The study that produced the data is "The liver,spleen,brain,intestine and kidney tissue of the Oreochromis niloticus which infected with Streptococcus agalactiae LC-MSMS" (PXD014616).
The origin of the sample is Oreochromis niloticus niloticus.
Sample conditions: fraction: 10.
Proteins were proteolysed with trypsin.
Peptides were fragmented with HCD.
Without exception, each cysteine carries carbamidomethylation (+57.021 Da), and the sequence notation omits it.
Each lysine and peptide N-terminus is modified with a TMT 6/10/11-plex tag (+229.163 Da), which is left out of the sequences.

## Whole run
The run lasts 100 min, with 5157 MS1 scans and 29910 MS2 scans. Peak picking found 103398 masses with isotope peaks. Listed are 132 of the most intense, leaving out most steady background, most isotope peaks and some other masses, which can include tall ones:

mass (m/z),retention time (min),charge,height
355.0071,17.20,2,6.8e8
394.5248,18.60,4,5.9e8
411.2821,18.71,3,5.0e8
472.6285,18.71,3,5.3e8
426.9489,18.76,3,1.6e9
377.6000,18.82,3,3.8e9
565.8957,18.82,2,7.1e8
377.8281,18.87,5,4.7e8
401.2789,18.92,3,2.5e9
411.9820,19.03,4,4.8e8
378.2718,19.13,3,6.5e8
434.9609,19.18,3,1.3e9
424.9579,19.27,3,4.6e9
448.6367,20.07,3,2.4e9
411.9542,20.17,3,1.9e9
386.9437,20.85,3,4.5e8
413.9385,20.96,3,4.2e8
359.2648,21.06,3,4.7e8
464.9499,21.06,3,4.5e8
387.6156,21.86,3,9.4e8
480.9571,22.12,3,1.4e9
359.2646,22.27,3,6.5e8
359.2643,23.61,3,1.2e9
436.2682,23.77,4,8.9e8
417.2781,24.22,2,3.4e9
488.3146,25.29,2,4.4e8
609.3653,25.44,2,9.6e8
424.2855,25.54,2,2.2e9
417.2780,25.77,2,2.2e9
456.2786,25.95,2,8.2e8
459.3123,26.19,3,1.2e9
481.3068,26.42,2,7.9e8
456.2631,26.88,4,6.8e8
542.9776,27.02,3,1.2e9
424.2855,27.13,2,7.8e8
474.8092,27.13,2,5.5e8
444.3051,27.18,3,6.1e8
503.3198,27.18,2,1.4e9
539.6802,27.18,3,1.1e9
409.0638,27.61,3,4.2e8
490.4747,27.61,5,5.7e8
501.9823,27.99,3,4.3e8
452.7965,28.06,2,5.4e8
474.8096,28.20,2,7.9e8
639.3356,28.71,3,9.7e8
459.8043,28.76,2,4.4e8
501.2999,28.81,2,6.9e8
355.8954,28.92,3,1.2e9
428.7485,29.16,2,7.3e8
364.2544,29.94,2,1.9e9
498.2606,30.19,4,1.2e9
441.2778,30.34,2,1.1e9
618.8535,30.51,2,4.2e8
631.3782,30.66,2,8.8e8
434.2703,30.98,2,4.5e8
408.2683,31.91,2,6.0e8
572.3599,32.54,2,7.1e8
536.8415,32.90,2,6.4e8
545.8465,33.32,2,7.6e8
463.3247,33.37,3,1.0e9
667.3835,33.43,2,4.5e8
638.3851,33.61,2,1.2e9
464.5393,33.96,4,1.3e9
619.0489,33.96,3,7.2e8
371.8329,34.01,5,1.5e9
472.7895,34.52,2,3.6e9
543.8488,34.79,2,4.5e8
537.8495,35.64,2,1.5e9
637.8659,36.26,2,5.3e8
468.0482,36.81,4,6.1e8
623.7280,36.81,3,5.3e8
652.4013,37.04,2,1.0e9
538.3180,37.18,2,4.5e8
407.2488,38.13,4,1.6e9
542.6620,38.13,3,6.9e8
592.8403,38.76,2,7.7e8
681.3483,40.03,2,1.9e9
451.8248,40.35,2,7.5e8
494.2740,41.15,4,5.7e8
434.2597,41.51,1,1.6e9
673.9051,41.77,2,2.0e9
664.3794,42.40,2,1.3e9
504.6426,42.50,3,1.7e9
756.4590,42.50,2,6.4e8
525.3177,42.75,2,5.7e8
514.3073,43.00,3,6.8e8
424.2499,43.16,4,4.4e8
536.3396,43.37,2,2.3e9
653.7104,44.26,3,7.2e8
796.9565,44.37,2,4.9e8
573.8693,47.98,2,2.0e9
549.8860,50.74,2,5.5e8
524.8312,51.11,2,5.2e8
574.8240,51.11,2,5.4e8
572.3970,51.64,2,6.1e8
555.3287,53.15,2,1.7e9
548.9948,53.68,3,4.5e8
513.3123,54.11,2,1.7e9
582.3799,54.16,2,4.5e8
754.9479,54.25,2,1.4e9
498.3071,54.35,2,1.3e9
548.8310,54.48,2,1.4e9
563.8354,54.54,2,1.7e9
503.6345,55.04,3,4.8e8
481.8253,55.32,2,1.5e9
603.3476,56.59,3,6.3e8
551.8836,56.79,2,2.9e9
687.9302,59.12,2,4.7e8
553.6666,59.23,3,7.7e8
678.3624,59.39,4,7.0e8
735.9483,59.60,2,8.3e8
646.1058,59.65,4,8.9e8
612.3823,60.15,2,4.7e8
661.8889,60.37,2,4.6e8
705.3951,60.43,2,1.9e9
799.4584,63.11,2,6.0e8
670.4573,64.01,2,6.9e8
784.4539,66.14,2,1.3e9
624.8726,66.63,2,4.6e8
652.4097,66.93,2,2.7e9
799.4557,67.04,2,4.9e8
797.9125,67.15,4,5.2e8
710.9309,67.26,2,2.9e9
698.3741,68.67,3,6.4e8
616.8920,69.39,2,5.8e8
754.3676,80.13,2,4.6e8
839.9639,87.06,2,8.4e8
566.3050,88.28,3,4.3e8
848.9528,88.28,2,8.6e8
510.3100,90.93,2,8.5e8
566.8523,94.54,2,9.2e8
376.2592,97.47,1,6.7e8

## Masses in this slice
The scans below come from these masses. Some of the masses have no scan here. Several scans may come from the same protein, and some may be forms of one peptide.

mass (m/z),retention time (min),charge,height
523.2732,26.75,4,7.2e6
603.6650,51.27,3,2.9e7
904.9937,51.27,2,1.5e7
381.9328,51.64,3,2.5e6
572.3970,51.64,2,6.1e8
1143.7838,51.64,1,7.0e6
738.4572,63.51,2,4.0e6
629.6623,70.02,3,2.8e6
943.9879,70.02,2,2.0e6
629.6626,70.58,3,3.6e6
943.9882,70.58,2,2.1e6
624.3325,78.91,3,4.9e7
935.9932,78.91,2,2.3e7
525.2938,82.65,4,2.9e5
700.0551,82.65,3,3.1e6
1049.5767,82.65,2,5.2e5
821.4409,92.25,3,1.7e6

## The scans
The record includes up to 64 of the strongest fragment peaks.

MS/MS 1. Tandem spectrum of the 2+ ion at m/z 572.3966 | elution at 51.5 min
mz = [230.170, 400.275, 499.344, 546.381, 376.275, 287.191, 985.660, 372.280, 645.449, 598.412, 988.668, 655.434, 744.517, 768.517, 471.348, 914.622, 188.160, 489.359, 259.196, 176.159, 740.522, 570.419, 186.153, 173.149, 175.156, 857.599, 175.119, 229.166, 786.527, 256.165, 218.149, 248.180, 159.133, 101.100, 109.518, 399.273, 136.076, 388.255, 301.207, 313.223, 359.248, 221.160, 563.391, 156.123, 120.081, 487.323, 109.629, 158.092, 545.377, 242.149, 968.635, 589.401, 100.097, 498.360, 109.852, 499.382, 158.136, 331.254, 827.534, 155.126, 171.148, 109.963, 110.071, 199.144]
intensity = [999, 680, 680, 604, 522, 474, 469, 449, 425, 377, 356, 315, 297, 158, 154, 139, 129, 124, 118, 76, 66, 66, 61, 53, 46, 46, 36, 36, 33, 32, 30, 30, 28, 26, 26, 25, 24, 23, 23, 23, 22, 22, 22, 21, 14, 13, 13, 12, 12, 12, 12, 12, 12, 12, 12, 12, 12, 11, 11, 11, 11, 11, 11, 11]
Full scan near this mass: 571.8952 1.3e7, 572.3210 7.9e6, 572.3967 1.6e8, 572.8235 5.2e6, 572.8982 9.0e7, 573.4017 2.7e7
Peptide candidates:
1) GIVVGIK	confident, 99%
Explained peaks:
- internal VV-CO, 171.148
- internal VV, 199.144
- whole tag, 230.170
- internal VVG, 256.165
- a_1, 259.196
- b_1, 287.191
- y_1-NH3, 359.248
- a_2, 372.280
- y_1, 376.275
- b_2, 400.275
- a_3, 471.348
- y_2, 489.359
- b_3, 499.344
- y_3, 546.381
- precursor-H2O(2+), 563.391
- a_4, 570.419
- b_4, 598.412
- y_4, 645.449
- b_5, 655.434
- a_6, 740.522
- y_5, 744.517
- b_6, 768.517
- y_6, 857.599

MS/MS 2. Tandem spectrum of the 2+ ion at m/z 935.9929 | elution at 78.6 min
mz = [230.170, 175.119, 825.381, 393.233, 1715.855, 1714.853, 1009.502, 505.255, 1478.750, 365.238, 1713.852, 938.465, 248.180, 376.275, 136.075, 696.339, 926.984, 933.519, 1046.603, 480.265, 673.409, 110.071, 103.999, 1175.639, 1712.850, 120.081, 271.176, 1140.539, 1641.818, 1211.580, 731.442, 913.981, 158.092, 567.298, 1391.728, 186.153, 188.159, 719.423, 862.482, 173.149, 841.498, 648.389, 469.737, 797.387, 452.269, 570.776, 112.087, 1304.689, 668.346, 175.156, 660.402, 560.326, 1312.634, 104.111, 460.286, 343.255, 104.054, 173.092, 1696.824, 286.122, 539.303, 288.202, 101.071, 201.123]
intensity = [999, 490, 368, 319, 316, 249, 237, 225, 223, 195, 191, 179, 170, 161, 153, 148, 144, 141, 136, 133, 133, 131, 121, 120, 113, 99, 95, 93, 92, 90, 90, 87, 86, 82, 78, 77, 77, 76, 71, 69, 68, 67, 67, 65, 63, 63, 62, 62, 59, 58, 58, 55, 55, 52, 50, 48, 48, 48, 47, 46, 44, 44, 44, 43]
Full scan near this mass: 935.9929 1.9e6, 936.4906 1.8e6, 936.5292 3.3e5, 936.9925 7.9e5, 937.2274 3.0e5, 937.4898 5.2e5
Peptide candidates:
1) YSSEEIAMATVTALR	confident, 99%
Explained peaks:
- imm(M), 104.054
- imm(R-NH3), 112.087
- imm(Y), 136.075
- y_1-NH3, 158.092
- internal AT, 173.092
- y_1, 175.119
- internal TV, 201.123
- whole tag, 230.170
- y_2-NH3, 271.176
- y_2, 288.202
- a_1, 365.238
- b_1, 393.233
- a_2, 452.269
- y_4, 460.286
- b_2, 480.265
- a_3, 539.303
- b_3, 567.298
- y_6, 660.402
- a_4, 668.346
- b_4, 696.339
- y_7, 731.442
- a_5, 797.387
- b_5, 825.381
- y_8, 862.482
- precursor-H2O(2+), 926.984
- y_9, 933.519
- b_6, 938.465
- b_7, 1009.502
- y_10, 1046.603
- b_8, 1140.539
- y_11, 1175.639
- b_9, 1211.580
- y_12, 1304.689
- b_10, 1312.634
- y_13, 1391.728
- y_14, 1478.750

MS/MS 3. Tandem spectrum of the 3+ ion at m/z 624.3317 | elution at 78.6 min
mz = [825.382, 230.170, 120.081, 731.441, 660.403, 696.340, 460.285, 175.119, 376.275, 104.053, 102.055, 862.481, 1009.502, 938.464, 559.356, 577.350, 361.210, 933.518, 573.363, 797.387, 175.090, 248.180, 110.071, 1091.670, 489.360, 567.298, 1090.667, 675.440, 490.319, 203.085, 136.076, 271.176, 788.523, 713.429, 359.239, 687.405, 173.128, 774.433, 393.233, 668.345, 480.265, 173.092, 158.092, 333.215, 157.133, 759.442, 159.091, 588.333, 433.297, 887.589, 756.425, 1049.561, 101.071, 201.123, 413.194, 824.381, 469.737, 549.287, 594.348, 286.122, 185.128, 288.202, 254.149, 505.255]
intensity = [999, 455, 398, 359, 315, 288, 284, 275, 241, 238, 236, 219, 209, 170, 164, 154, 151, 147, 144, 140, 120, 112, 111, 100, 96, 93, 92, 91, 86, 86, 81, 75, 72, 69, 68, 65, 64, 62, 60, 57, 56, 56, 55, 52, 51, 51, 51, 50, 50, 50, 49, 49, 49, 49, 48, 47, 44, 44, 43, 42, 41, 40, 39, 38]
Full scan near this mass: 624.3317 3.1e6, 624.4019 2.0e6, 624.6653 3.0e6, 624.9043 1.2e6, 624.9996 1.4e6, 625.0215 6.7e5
Same neutral mass as scan 2, in a different charge state and at about the same time. Recurring here: scan 2's b_7, y_1, y_2, y_4, y_6, y_7, y_8 and y_9.
Peptide candidates:
1) YSSEEIAMATVTALR	confident, 99%
Explained peaks:
- imm(E), 102.055
- imm(M), 104.053
- imm(Y), 136.076
- internal IA-CO, 157.133
- y_1-NH3, 158.092
- internal AT, 173.092
- internal TV-CO, 173.128
- internal AM-CO, 175.090
- y_1, 175.119
- internal IA, 185.128
- internal TV, 201.123
- internal AM, 203.085
- whole tag, 230.170
- y_2-NH3, 271.176
- y_2, 288.202
- y_3, 359.239
- b_1, 393.233
- y_4, 460.285
- b_2, 480.265
- b_3-H2O, 549.287
- y_5, 559.356
- b_3, 567.298
- y_6, 660.403
- a_4, 668.345
- b_4, 696.340
- y_7-H2O, 713.429
- y_7, 731.441
- a_5, 797.387
- b_5, 825.382
- y_8, 862.481
- y_9, 933.518
- b_6, 938.464
- b_7, 1009.502

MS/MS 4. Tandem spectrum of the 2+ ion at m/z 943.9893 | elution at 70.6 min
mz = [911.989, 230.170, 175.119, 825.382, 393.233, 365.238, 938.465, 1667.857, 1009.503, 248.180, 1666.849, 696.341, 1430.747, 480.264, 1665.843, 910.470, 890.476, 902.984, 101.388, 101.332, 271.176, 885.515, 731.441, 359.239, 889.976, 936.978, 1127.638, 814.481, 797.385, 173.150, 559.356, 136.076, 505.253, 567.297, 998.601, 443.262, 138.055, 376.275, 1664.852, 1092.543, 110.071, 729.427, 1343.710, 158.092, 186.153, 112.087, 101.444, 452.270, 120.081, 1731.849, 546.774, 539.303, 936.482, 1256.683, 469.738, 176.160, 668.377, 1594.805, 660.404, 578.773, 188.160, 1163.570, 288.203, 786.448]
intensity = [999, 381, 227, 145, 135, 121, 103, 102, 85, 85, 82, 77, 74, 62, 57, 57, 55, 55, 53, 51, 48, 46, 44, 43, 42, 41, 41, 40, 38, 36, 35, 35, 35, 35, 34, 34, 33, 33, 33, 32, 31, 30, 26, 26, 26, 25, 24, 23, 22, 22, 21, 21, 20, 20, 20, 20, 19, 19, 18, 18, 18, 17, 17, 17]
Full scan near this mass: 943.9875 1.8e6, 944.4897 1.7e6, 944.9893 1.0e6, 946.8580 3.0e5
Compared with scan 3, this peptide measures about 15.99 Da heavier. Shared peaks include scan 3's b_6, b_7, y_1, y_2, y_3, y_5, y_6 and y_7.
Peptide candidates:
1) YSSEEIAM[+15.9949]ATVTALR	confident, 99%
Explained peaks:
- imm(R-NH3), 112.087
- imm(Y), 136.076
- y_1-NH3, 158.092
- y_1, 175.119
- whole tag, 230.170
- y_2-NH3, 271.176
- y_2, 288.203
- y_3, 359.239
- a_1, 365.238
- b_1, 393.233
- y_4-NH3, 443.262
- a_2, 452.270
- b_2, 480.264
- a_3, 539.303
- y_5, 559.356
- b_3, 567.297
- y_6, 660.404
- b_4, 696.341
- y_7, 731.441
- a_5, 797.385
- y_8-CH4SO, 814.481
- b_5, 825.382
- y_9-CH4SO, 885.515
- a_6, 910.470
- precursor-CH4SO(2+), 911.989
- b_6, 938.465
- y_10-CH4SO, 998.601
- b_7, 1009.503
- b_8-CH4SO, 1092.543
- y_11-CH4SO, 1127.638
- b_9-CH4SO, 1163.570
- y_12-CH4SO, 1256.683
- y_13-CH4SO, 1343.710
- y_14-CH4SO, 1430.747

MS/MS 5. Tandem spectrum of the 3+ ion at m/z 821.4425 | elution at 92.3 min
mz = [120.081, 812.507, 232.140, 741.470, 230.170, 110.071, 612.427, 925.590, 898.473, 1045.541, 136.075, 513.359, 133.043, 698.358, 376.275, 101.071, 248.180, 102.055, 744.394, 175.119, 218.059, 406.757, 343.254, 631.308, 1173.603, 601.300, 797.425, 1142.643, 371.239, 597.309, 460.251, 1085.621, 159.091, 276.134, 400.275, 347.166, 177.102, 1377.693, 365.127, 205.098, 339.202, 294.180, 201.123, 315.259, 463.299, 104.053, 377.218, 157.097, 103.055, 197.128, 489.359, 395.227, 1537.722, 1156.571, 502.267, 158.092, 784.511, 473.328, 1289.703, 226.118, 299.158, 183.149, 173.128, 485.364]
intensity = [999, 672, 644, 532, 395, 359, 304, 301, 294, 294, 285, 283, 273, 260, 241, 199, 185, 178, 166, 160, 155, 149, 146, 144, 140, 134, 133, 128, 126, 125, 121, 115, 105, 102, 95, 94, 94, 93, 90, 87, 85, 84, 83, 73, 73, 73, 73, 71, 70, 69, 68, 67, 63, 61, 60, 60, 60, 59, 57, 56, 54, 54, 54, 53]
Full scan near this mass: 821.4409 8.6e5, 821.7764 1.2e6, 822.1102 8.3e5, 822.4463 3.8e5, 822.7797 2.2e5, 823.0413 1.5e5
Peptide candidates:
1) IGLVEALCGFQFTVTHLDGR	confident, 99%
Explained peaks:
- imm(Q), 101.071
- imm(E), 102.055
- imm(H), 110.071
- imm(F), 120.081
- imm(C(cam)), 133.043
- y_1-NH3, 158.092
- internal TV-CO, 173.128
- y_1, 175.119
- internal GF-CO, 177.102
- internal TV, 201.123
- internal GF, 205.098
- internal CG, 218.059
- whole tag, 230.170
- y_2, 232.140
- internal FQ, 276.134
- y_5(2+), 299.158
- a_1, 315.259
- b_1, 343.254
- y_3, 347.166
- internal CGF, 365.127
- b_2, 400.275
- y_4, 460.251
- a_3, 485.364
- b_3, 513.359
- y_5, 597.309
- b_4, 612.427
- y_6, 698.358
- b_5, 741.470
- a_6, 784.511
- y_7, 797.425
- b_6, 812.507
- y_8, 898.473
- b_7, 925.590
- y_9, 1045.541
- b_8, 1085.621
- b_9, 1142.643
- y_10-NH3, 1156.571
- y_10, 1173.603
- b_10, 1289.703
- y_12, 1377.693
- y_13, 1537.722

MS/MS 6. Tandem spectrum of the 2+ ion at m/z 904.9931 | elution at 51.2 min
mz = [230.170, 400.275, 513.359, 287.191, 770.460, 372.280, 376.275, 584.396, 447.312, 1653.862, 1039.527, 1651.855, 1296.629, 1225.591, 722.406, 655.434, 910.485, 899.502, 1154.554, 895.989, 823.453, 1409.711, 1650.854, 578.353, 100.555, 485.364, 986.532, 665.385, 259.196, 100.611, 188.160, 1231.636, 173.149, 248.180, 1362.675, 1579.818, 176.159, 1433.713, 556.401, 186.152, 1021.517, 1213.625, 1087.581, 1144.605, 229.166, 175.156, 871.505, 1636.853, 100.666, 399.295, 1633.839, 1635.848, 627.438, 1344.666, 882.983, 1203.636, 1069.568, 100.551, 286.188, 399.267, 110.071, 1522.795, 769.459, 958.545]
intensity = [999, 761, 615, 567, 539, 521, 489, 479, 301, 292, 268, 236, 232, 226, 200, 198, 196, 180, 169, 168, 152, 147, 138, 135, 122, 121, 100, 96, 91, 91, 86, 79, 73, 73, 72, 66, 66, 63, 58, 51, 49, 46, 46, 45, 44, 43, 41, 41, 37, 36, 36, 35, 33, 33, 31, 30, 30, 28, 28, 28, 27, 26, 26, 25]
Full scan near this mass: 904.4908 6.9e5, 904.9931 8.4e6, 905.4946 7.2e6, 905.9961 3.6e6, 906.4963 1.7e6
Peptide candidates:
1) GILAADESTGSMAK	confident, 99%
Explained peaks:
- whole tag, 230.170
- a_1, 259.196
- b_1, 287.191
- a_2, 372.280
- y_1, 376.275
- b_2, 400.275
- y_2, 447.312
- a_3, 485.364
- b_3, 513.359
- a_4, 556.401
- y_3, 578.353
- b_4, 584.396
- a_5, 627.438
- b_5, 655.434
- y_4, 665.385
- y_5, 722.406
- b_6, 770.460
- y_6, 823.453
- a_7, 871.505
- precursor-H2O(2+), 895.989
- b_7, 899.502
- y_7, 910.485
- a_8, 958.545
- b_8, 986.532
- y_8-H2O, 1021.517
- y_8, 1039.527
- b_9-H2O, 1069.568
- b_9, 1087.581
- b_10, 1144.605
- y_9, 1154.554
- a_11, 1203.636
- b_11-H2O, 1213.625
- y_10, 1225.591
- b_11, 1231.636
- y_11, 1296.629
- b_12-H2O, 1344.666
- b_12, 1362.675
- y_12, 1409.711
- b_13, 1433.713
- y_13, 1522.795

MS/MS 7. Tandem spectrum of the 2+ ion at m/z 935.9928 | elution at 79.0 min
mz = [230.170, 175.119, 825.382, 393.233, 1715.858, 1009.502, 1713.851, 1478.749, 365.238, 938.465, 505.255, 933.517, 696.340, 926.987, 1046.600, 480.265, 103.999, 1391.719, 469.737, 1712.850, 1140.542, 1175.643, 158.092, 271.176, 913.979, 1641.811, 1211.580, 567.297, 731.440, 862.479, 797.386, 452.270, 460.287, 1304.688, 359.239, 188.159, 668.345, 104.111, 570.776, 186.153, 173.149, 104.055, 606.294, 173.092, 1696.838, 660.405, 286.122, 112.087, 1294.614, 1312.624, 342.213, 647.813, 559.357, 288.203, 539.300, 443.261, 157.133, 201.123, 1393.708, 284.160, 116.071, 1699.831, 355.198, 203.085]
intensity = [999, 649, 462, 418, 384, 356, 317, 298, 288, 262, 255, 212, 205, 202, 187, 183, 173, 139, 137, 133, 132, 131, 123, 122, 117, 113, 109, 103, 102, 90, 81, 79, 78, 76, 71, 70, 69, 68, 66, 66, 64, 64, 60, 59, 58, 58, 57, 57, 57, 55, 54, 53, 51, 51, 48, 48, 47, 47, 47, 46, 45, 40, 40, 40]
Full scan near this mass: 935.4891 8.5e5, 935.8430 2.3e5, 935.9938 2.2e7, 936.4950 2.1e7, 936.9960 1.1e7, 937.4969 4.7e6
The same precursor as scan 2 and at about the same time. Shared peaks include scan 2's y_7, y_8, y_9, y_10, y_11, y_12, y_13 and y_14.
Peptide candidates:
1) YSSEEIAMATVTALR	confident, 99%
Explained peaks:
- imm(M), 104.055
- imm(R-NH3), 112.087
- y_1-NH3, 158.092
- internal AT, 173.092
- y_1, 175.119
- internal TV, 201.123
- internal AM, 203.085
- whole tag, 230.170
- y_2-NH3, 271.176
- y_2, 288.203
- y_3-NH3, 342.213
- y_3, 359.239
- a_1, 365.238
- b_1, 393.233
- y_4-NH3, 443.261
- a_2, 452.270
- y_4, 460.287
- b_2, 480.265
- a_3, 539.300
- y_5, 559.357
- b_3, 567.297
- y_6, 660.405
- a_4, 668.345
- b_4, 696.340
- y_7, 731.440
- a_5, 797.386
- b_5, 825.382
- y_8, 862.479
- precursor-H2O(2+), 926.987
- y_9, 933.517
- b_6, 938.465
- b_7, 1009.502
- y_10, 1046.600
- b_8, 1140.542
- y_11, 1175.643
- b_9, 1211.580
- b_10-H2O, 1294.614
- y_12, 1304.688
- b_10, 1312.624
- y_13, 1391.719
- y_14, 1478.749

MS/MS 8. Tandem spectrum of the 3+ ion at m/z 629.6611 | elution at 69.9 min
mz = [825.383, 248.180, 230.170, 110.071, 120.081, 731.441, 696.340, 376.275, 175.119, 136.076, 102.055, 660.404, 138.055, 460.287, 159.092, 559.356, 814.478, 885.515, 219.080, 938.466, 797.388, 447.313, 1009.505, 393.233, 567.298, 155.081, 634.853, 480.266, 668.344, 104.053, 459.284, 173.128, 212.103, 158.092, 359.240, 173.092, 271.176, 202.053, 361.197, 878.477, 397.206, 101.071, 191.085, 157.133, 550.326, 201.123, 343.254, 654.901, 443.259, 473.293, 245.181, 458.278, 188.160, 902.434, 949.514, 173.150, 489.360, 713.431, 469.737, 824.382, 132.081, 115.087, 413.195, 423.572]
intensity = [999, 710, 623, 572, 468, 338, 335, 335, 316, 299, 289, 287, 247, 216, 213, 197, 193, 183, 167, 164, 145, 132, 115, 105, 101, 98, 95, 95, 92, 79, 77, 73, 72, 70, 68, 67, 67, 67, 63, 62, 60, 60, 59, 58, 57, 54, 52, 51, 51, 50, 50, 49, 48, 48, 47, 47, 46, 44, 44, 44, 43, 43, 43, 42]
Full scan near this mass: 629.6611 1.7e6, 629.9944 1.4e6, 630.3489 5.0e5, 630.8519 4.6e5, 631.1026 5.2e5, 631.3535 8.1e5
The same neutral mass as scan 4, at another charge. Shared peaks include that scan's b_5, b_6, b_7, y_1, y_3, y_5, y_6 and y_7.
Peptide candidates:
1) YSSEEIAM[+15.9949]ATVTALR	confident, 99%
Explained peaks:
- imm(E), 102.055
- imm(M), 104.053
- imm(Y), 136.076
- internal AT-H2O, 155.081
- y_1-NH3, 158.092
- internal AT, 173.092
- internal TV-CO, 173.128
- y_1, 175.119
- internal AM[+15.9949]-CO, 191.085
- internal TV, 201.123
- internal AM[+15.9949], 219.080
- whole tag, 230.170
- y_2-NH3, 271.176
- y_3, 359.240
- b_1, 393.233
- y_4-NH3, 443.259
- y_4, 460.287
- b_2, 480.266
- y_5, 559.356
- b_3, 567.298
- y_6, 660.404
- a_4, 668.344
- b_4, 696.340
- y_7-H2O, 713.431
- y_7, 731.441
- a_5, 797.388
- y_8-CH4SO, 814.478
- b_5, 825.383
- y_8, 878.477
- y_9-CH4SO, 885.515
- b_6, 938.466
- y_9, 949.514
- b_7, 1009.505

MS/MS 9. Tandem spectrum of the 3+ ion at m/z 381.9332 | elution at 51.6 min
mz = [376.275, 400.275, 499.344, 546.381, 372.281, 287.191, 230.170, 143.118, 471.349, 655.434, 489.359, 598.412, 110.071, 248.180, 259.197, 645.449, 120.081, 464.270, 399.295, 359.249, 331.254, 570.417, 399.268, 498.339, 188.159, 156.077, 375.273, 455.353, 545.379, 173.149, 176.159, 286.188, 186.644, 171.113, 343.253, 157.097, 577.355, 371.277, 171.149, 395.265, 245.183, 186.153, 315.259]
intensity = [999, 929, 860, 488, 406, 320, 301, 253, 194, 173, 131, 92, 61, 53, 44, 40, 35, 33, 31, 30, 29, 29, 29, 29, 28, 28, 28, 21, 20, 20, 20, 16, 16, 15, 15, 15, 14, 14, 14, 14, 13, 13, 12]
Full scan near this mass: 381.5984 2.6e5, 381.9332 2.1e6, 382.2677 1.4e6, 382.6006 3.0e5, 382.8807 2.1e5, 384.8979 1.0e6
The same neutral mass as scan 1, at another charge and at about the same time. The peaks in common include scan 1's b_2, b_3, b_4, b_5, y_1, y_2, y_3 and y_4.
Peptide candidates:
1) GIVVGIK	probable, 95%
Explained peaks:
- internal GI-CO, 143.118
- internal VG, 157.097
- internal GI, 171.113
- whole tag, 230.170
- y_2(2+), 245.183
- a_1, 259.197
- b_1, 287.191
- y_1-NH3, 359.249
- a_2, 372.281
- y_1, 376.275
- b_2, 400.275
- a_3, 471.349
- y_2, 489.359
- b_3, 499.344
- y_3, 546.381
- a_4, 570.417
- b_4, 598.412
- y_4, 645.449
- b_5, 655.434

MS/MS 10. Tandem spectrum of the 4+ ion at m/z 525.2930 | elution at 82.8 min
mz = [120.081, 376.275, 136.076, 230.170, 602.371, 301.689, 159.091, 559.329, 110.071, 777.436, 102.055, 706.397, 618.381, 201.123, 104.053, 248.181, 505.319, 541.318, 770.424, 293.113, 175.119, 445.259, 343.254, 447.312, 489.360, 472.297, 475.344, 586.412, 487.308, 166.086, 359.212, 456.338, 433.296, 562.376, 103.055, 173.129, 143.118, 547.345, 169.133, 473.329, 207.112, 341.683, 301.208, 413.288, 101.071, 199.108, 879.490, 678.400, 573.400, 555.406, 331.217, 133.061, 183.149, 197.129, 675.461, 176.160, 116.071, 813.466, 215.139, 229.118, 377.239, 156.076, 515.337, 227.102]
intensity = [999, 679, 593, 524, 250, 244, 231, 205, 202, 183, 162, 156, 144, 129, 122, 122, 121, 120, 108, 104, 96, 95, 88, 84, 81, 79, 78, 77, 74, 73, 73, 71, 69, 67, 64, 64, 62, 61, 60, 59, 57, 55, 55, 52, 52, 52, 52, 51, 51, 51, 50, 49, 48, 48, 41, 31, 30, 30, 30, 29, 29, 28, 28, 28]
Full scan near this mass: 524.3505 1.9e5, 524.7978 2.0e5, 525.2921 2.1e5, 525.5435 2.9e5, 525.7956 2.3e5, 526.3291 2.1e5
Peptide candidates:
1) EISFAYEVLTNPEK	confident, 99%
Explained peaks:
- imm(E), 102.055
- imm(F), 120.081
- imm(Y), 136.076
- internal IS-CO, 173.129
- internal LT-H2O, 197.129
- internal PE-CO, 199.108
- internal IS, 201.123
- internal LT, 215.139
- internal PE, 227.102
- internal EV, 229.118
- whole tag, 230.170
- internal YE, 293.113
- y_3(2+), 301.689
- a_1, 331.217
- b_1, 359.212
- y_1, 376.275
- b_2, 472.297
- y_2-H2O, 487.308
- y_2, 505.319
- b_3-H2O, 541.318
- b_3, 559.329
- y_3, 602.371
- a_4, 678.400
- b_4, 706.397
- y_11(2+), 770.424
- b_5, 777.436

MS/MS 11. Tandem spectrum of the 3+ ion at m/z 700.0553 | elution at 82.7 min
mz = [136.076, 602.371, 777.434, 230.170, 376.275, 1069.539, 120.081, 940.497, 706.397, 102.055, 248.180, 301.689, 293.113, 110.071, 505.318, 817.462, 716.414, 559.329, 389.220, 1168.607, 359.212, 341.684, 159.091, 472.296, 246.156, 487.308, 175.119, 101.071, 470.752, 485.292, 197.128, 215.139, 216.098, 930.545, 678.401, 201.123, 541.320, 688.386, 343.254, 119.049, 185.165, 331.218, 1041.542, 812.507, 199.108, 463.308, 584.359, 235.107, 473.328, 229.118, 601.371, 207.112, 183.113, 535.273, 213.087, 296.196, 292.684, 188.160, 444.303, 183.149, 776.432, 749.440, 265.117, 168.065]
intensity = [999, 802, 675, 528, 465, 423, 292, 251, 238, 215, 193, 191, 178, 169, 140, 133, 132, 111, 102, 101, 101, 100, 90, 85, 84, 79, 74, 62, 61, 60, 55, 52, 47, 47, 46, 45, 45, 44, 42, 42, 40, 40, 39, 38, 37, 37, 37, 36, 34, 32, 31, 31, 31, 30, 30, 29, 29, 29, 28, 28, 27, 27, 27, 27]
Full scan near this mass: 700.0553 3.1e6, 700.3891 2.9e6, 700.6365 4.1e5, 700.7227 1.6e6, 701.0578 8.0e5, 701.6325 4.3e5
Same neutral mass as scan 10, in a different charge state and at about the same time. Recurring here: that scan's b_2, b_3, b_4, b_5, y_1, y_2, y_3 and y_3(2+).
Peptide candidates:
1) EISFAYEVLTNPEK	confident, 99%
Explained peaks:
- imm(E), 102.055
- imm(F), 120.081
- imm(Y), 136.076
- internal IS-H2O, 183.113
- internal LT-H2O, 197.128
- internal IS, 201.123
- internal SF-CO, 207.112
- internal LT, 215.139
- internal TN, 216.098
- internal EV, 229.118
- whole tag, 230.170
- internal SF, 235.107
- internal YE-CO, 265.117
- y_3-H2O(2+), 292.684
- internal YE, 293.113
- y_3(2+), 301.689
- a_1, 331.218
- b_1, 359.212
- y_1, 376.275
- a_2, 444.303
- b_2, 472.296
- y_2-H2O, 487.308
- y_2, 505.318
- b_3-H2O, 541.320
- b_3, 559.329
- y_3-H2O, 584.359
- y_3, 602.371
- a_4, 678.401
- b_4-H2O, 688.386
- b_4, 706.397
- y_4, 716.414
- a_5, 749.440
- b_5, 777.434
- y_5, 817.462
- y_6, 930.545
- b_6, 940.497
- a_7, 1041.542
- b_7, 1069.539
- b_8, 1168.607

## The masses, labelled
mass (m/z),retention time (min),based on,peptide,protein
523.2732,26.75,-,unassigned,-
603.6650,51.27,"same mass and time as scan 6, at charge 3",GILAADESTGSMAK,ALDOC
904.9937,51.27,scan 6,GILAADESTGSMAK,ALDOC
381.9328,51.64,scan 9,GIVVGIK,ALDOC
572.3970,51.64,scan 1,GIVVGIK,ALDOC
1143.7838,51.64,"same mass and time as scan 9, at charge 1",GIVVGIK,ALDOC
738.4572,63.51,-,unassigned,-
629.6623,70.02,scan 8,YSSEEIAM[+15.9949]ATVTALR,ALDOC
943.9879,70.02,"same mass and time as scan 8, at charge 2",YSSEEIAM[+15.9949]ATVTALR,ALDOC
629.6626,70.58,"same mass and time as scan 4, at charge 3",YSSEEIAM[+15.9949]ATVTALR,ALDOC
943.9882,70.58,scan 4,YSSEEIAM[+15.9949]ATVTALR,ALDOC
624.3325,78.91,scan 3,YSSEEIAMATVTALR,ALDOC
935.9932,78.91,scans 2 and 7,YSSEEIAMATVTALR,ALDOC
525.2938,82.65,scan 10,EISFAYEVLTNPEK,DNAJA2
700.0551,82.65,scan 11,EISFAYEVLTNPEK,DNAJA2
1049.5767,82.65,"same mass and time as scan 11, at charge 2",EISFAYEVLTNPEK,DNAJA2
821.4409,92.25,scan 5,IGLVEALCGFQFTVTHLDGR,DNAJA2

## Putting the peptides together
- Scans 1, 2, 3, 4, 6, 7, 8 and 9: 3 peptides of Fructose-bisphosphate aldolase (ALDOC, A0A669BD16). These scans cover residues 88-101, 161-167 and 303-317 of its 422 residues.
- Scans 5, 10 and 11: 2 peptides of DnaJ homolog subfamily A member 2 (DNAJA2, A0A669DFH2). These scans cover residues 49-62 and 274-293 of its 412 residues.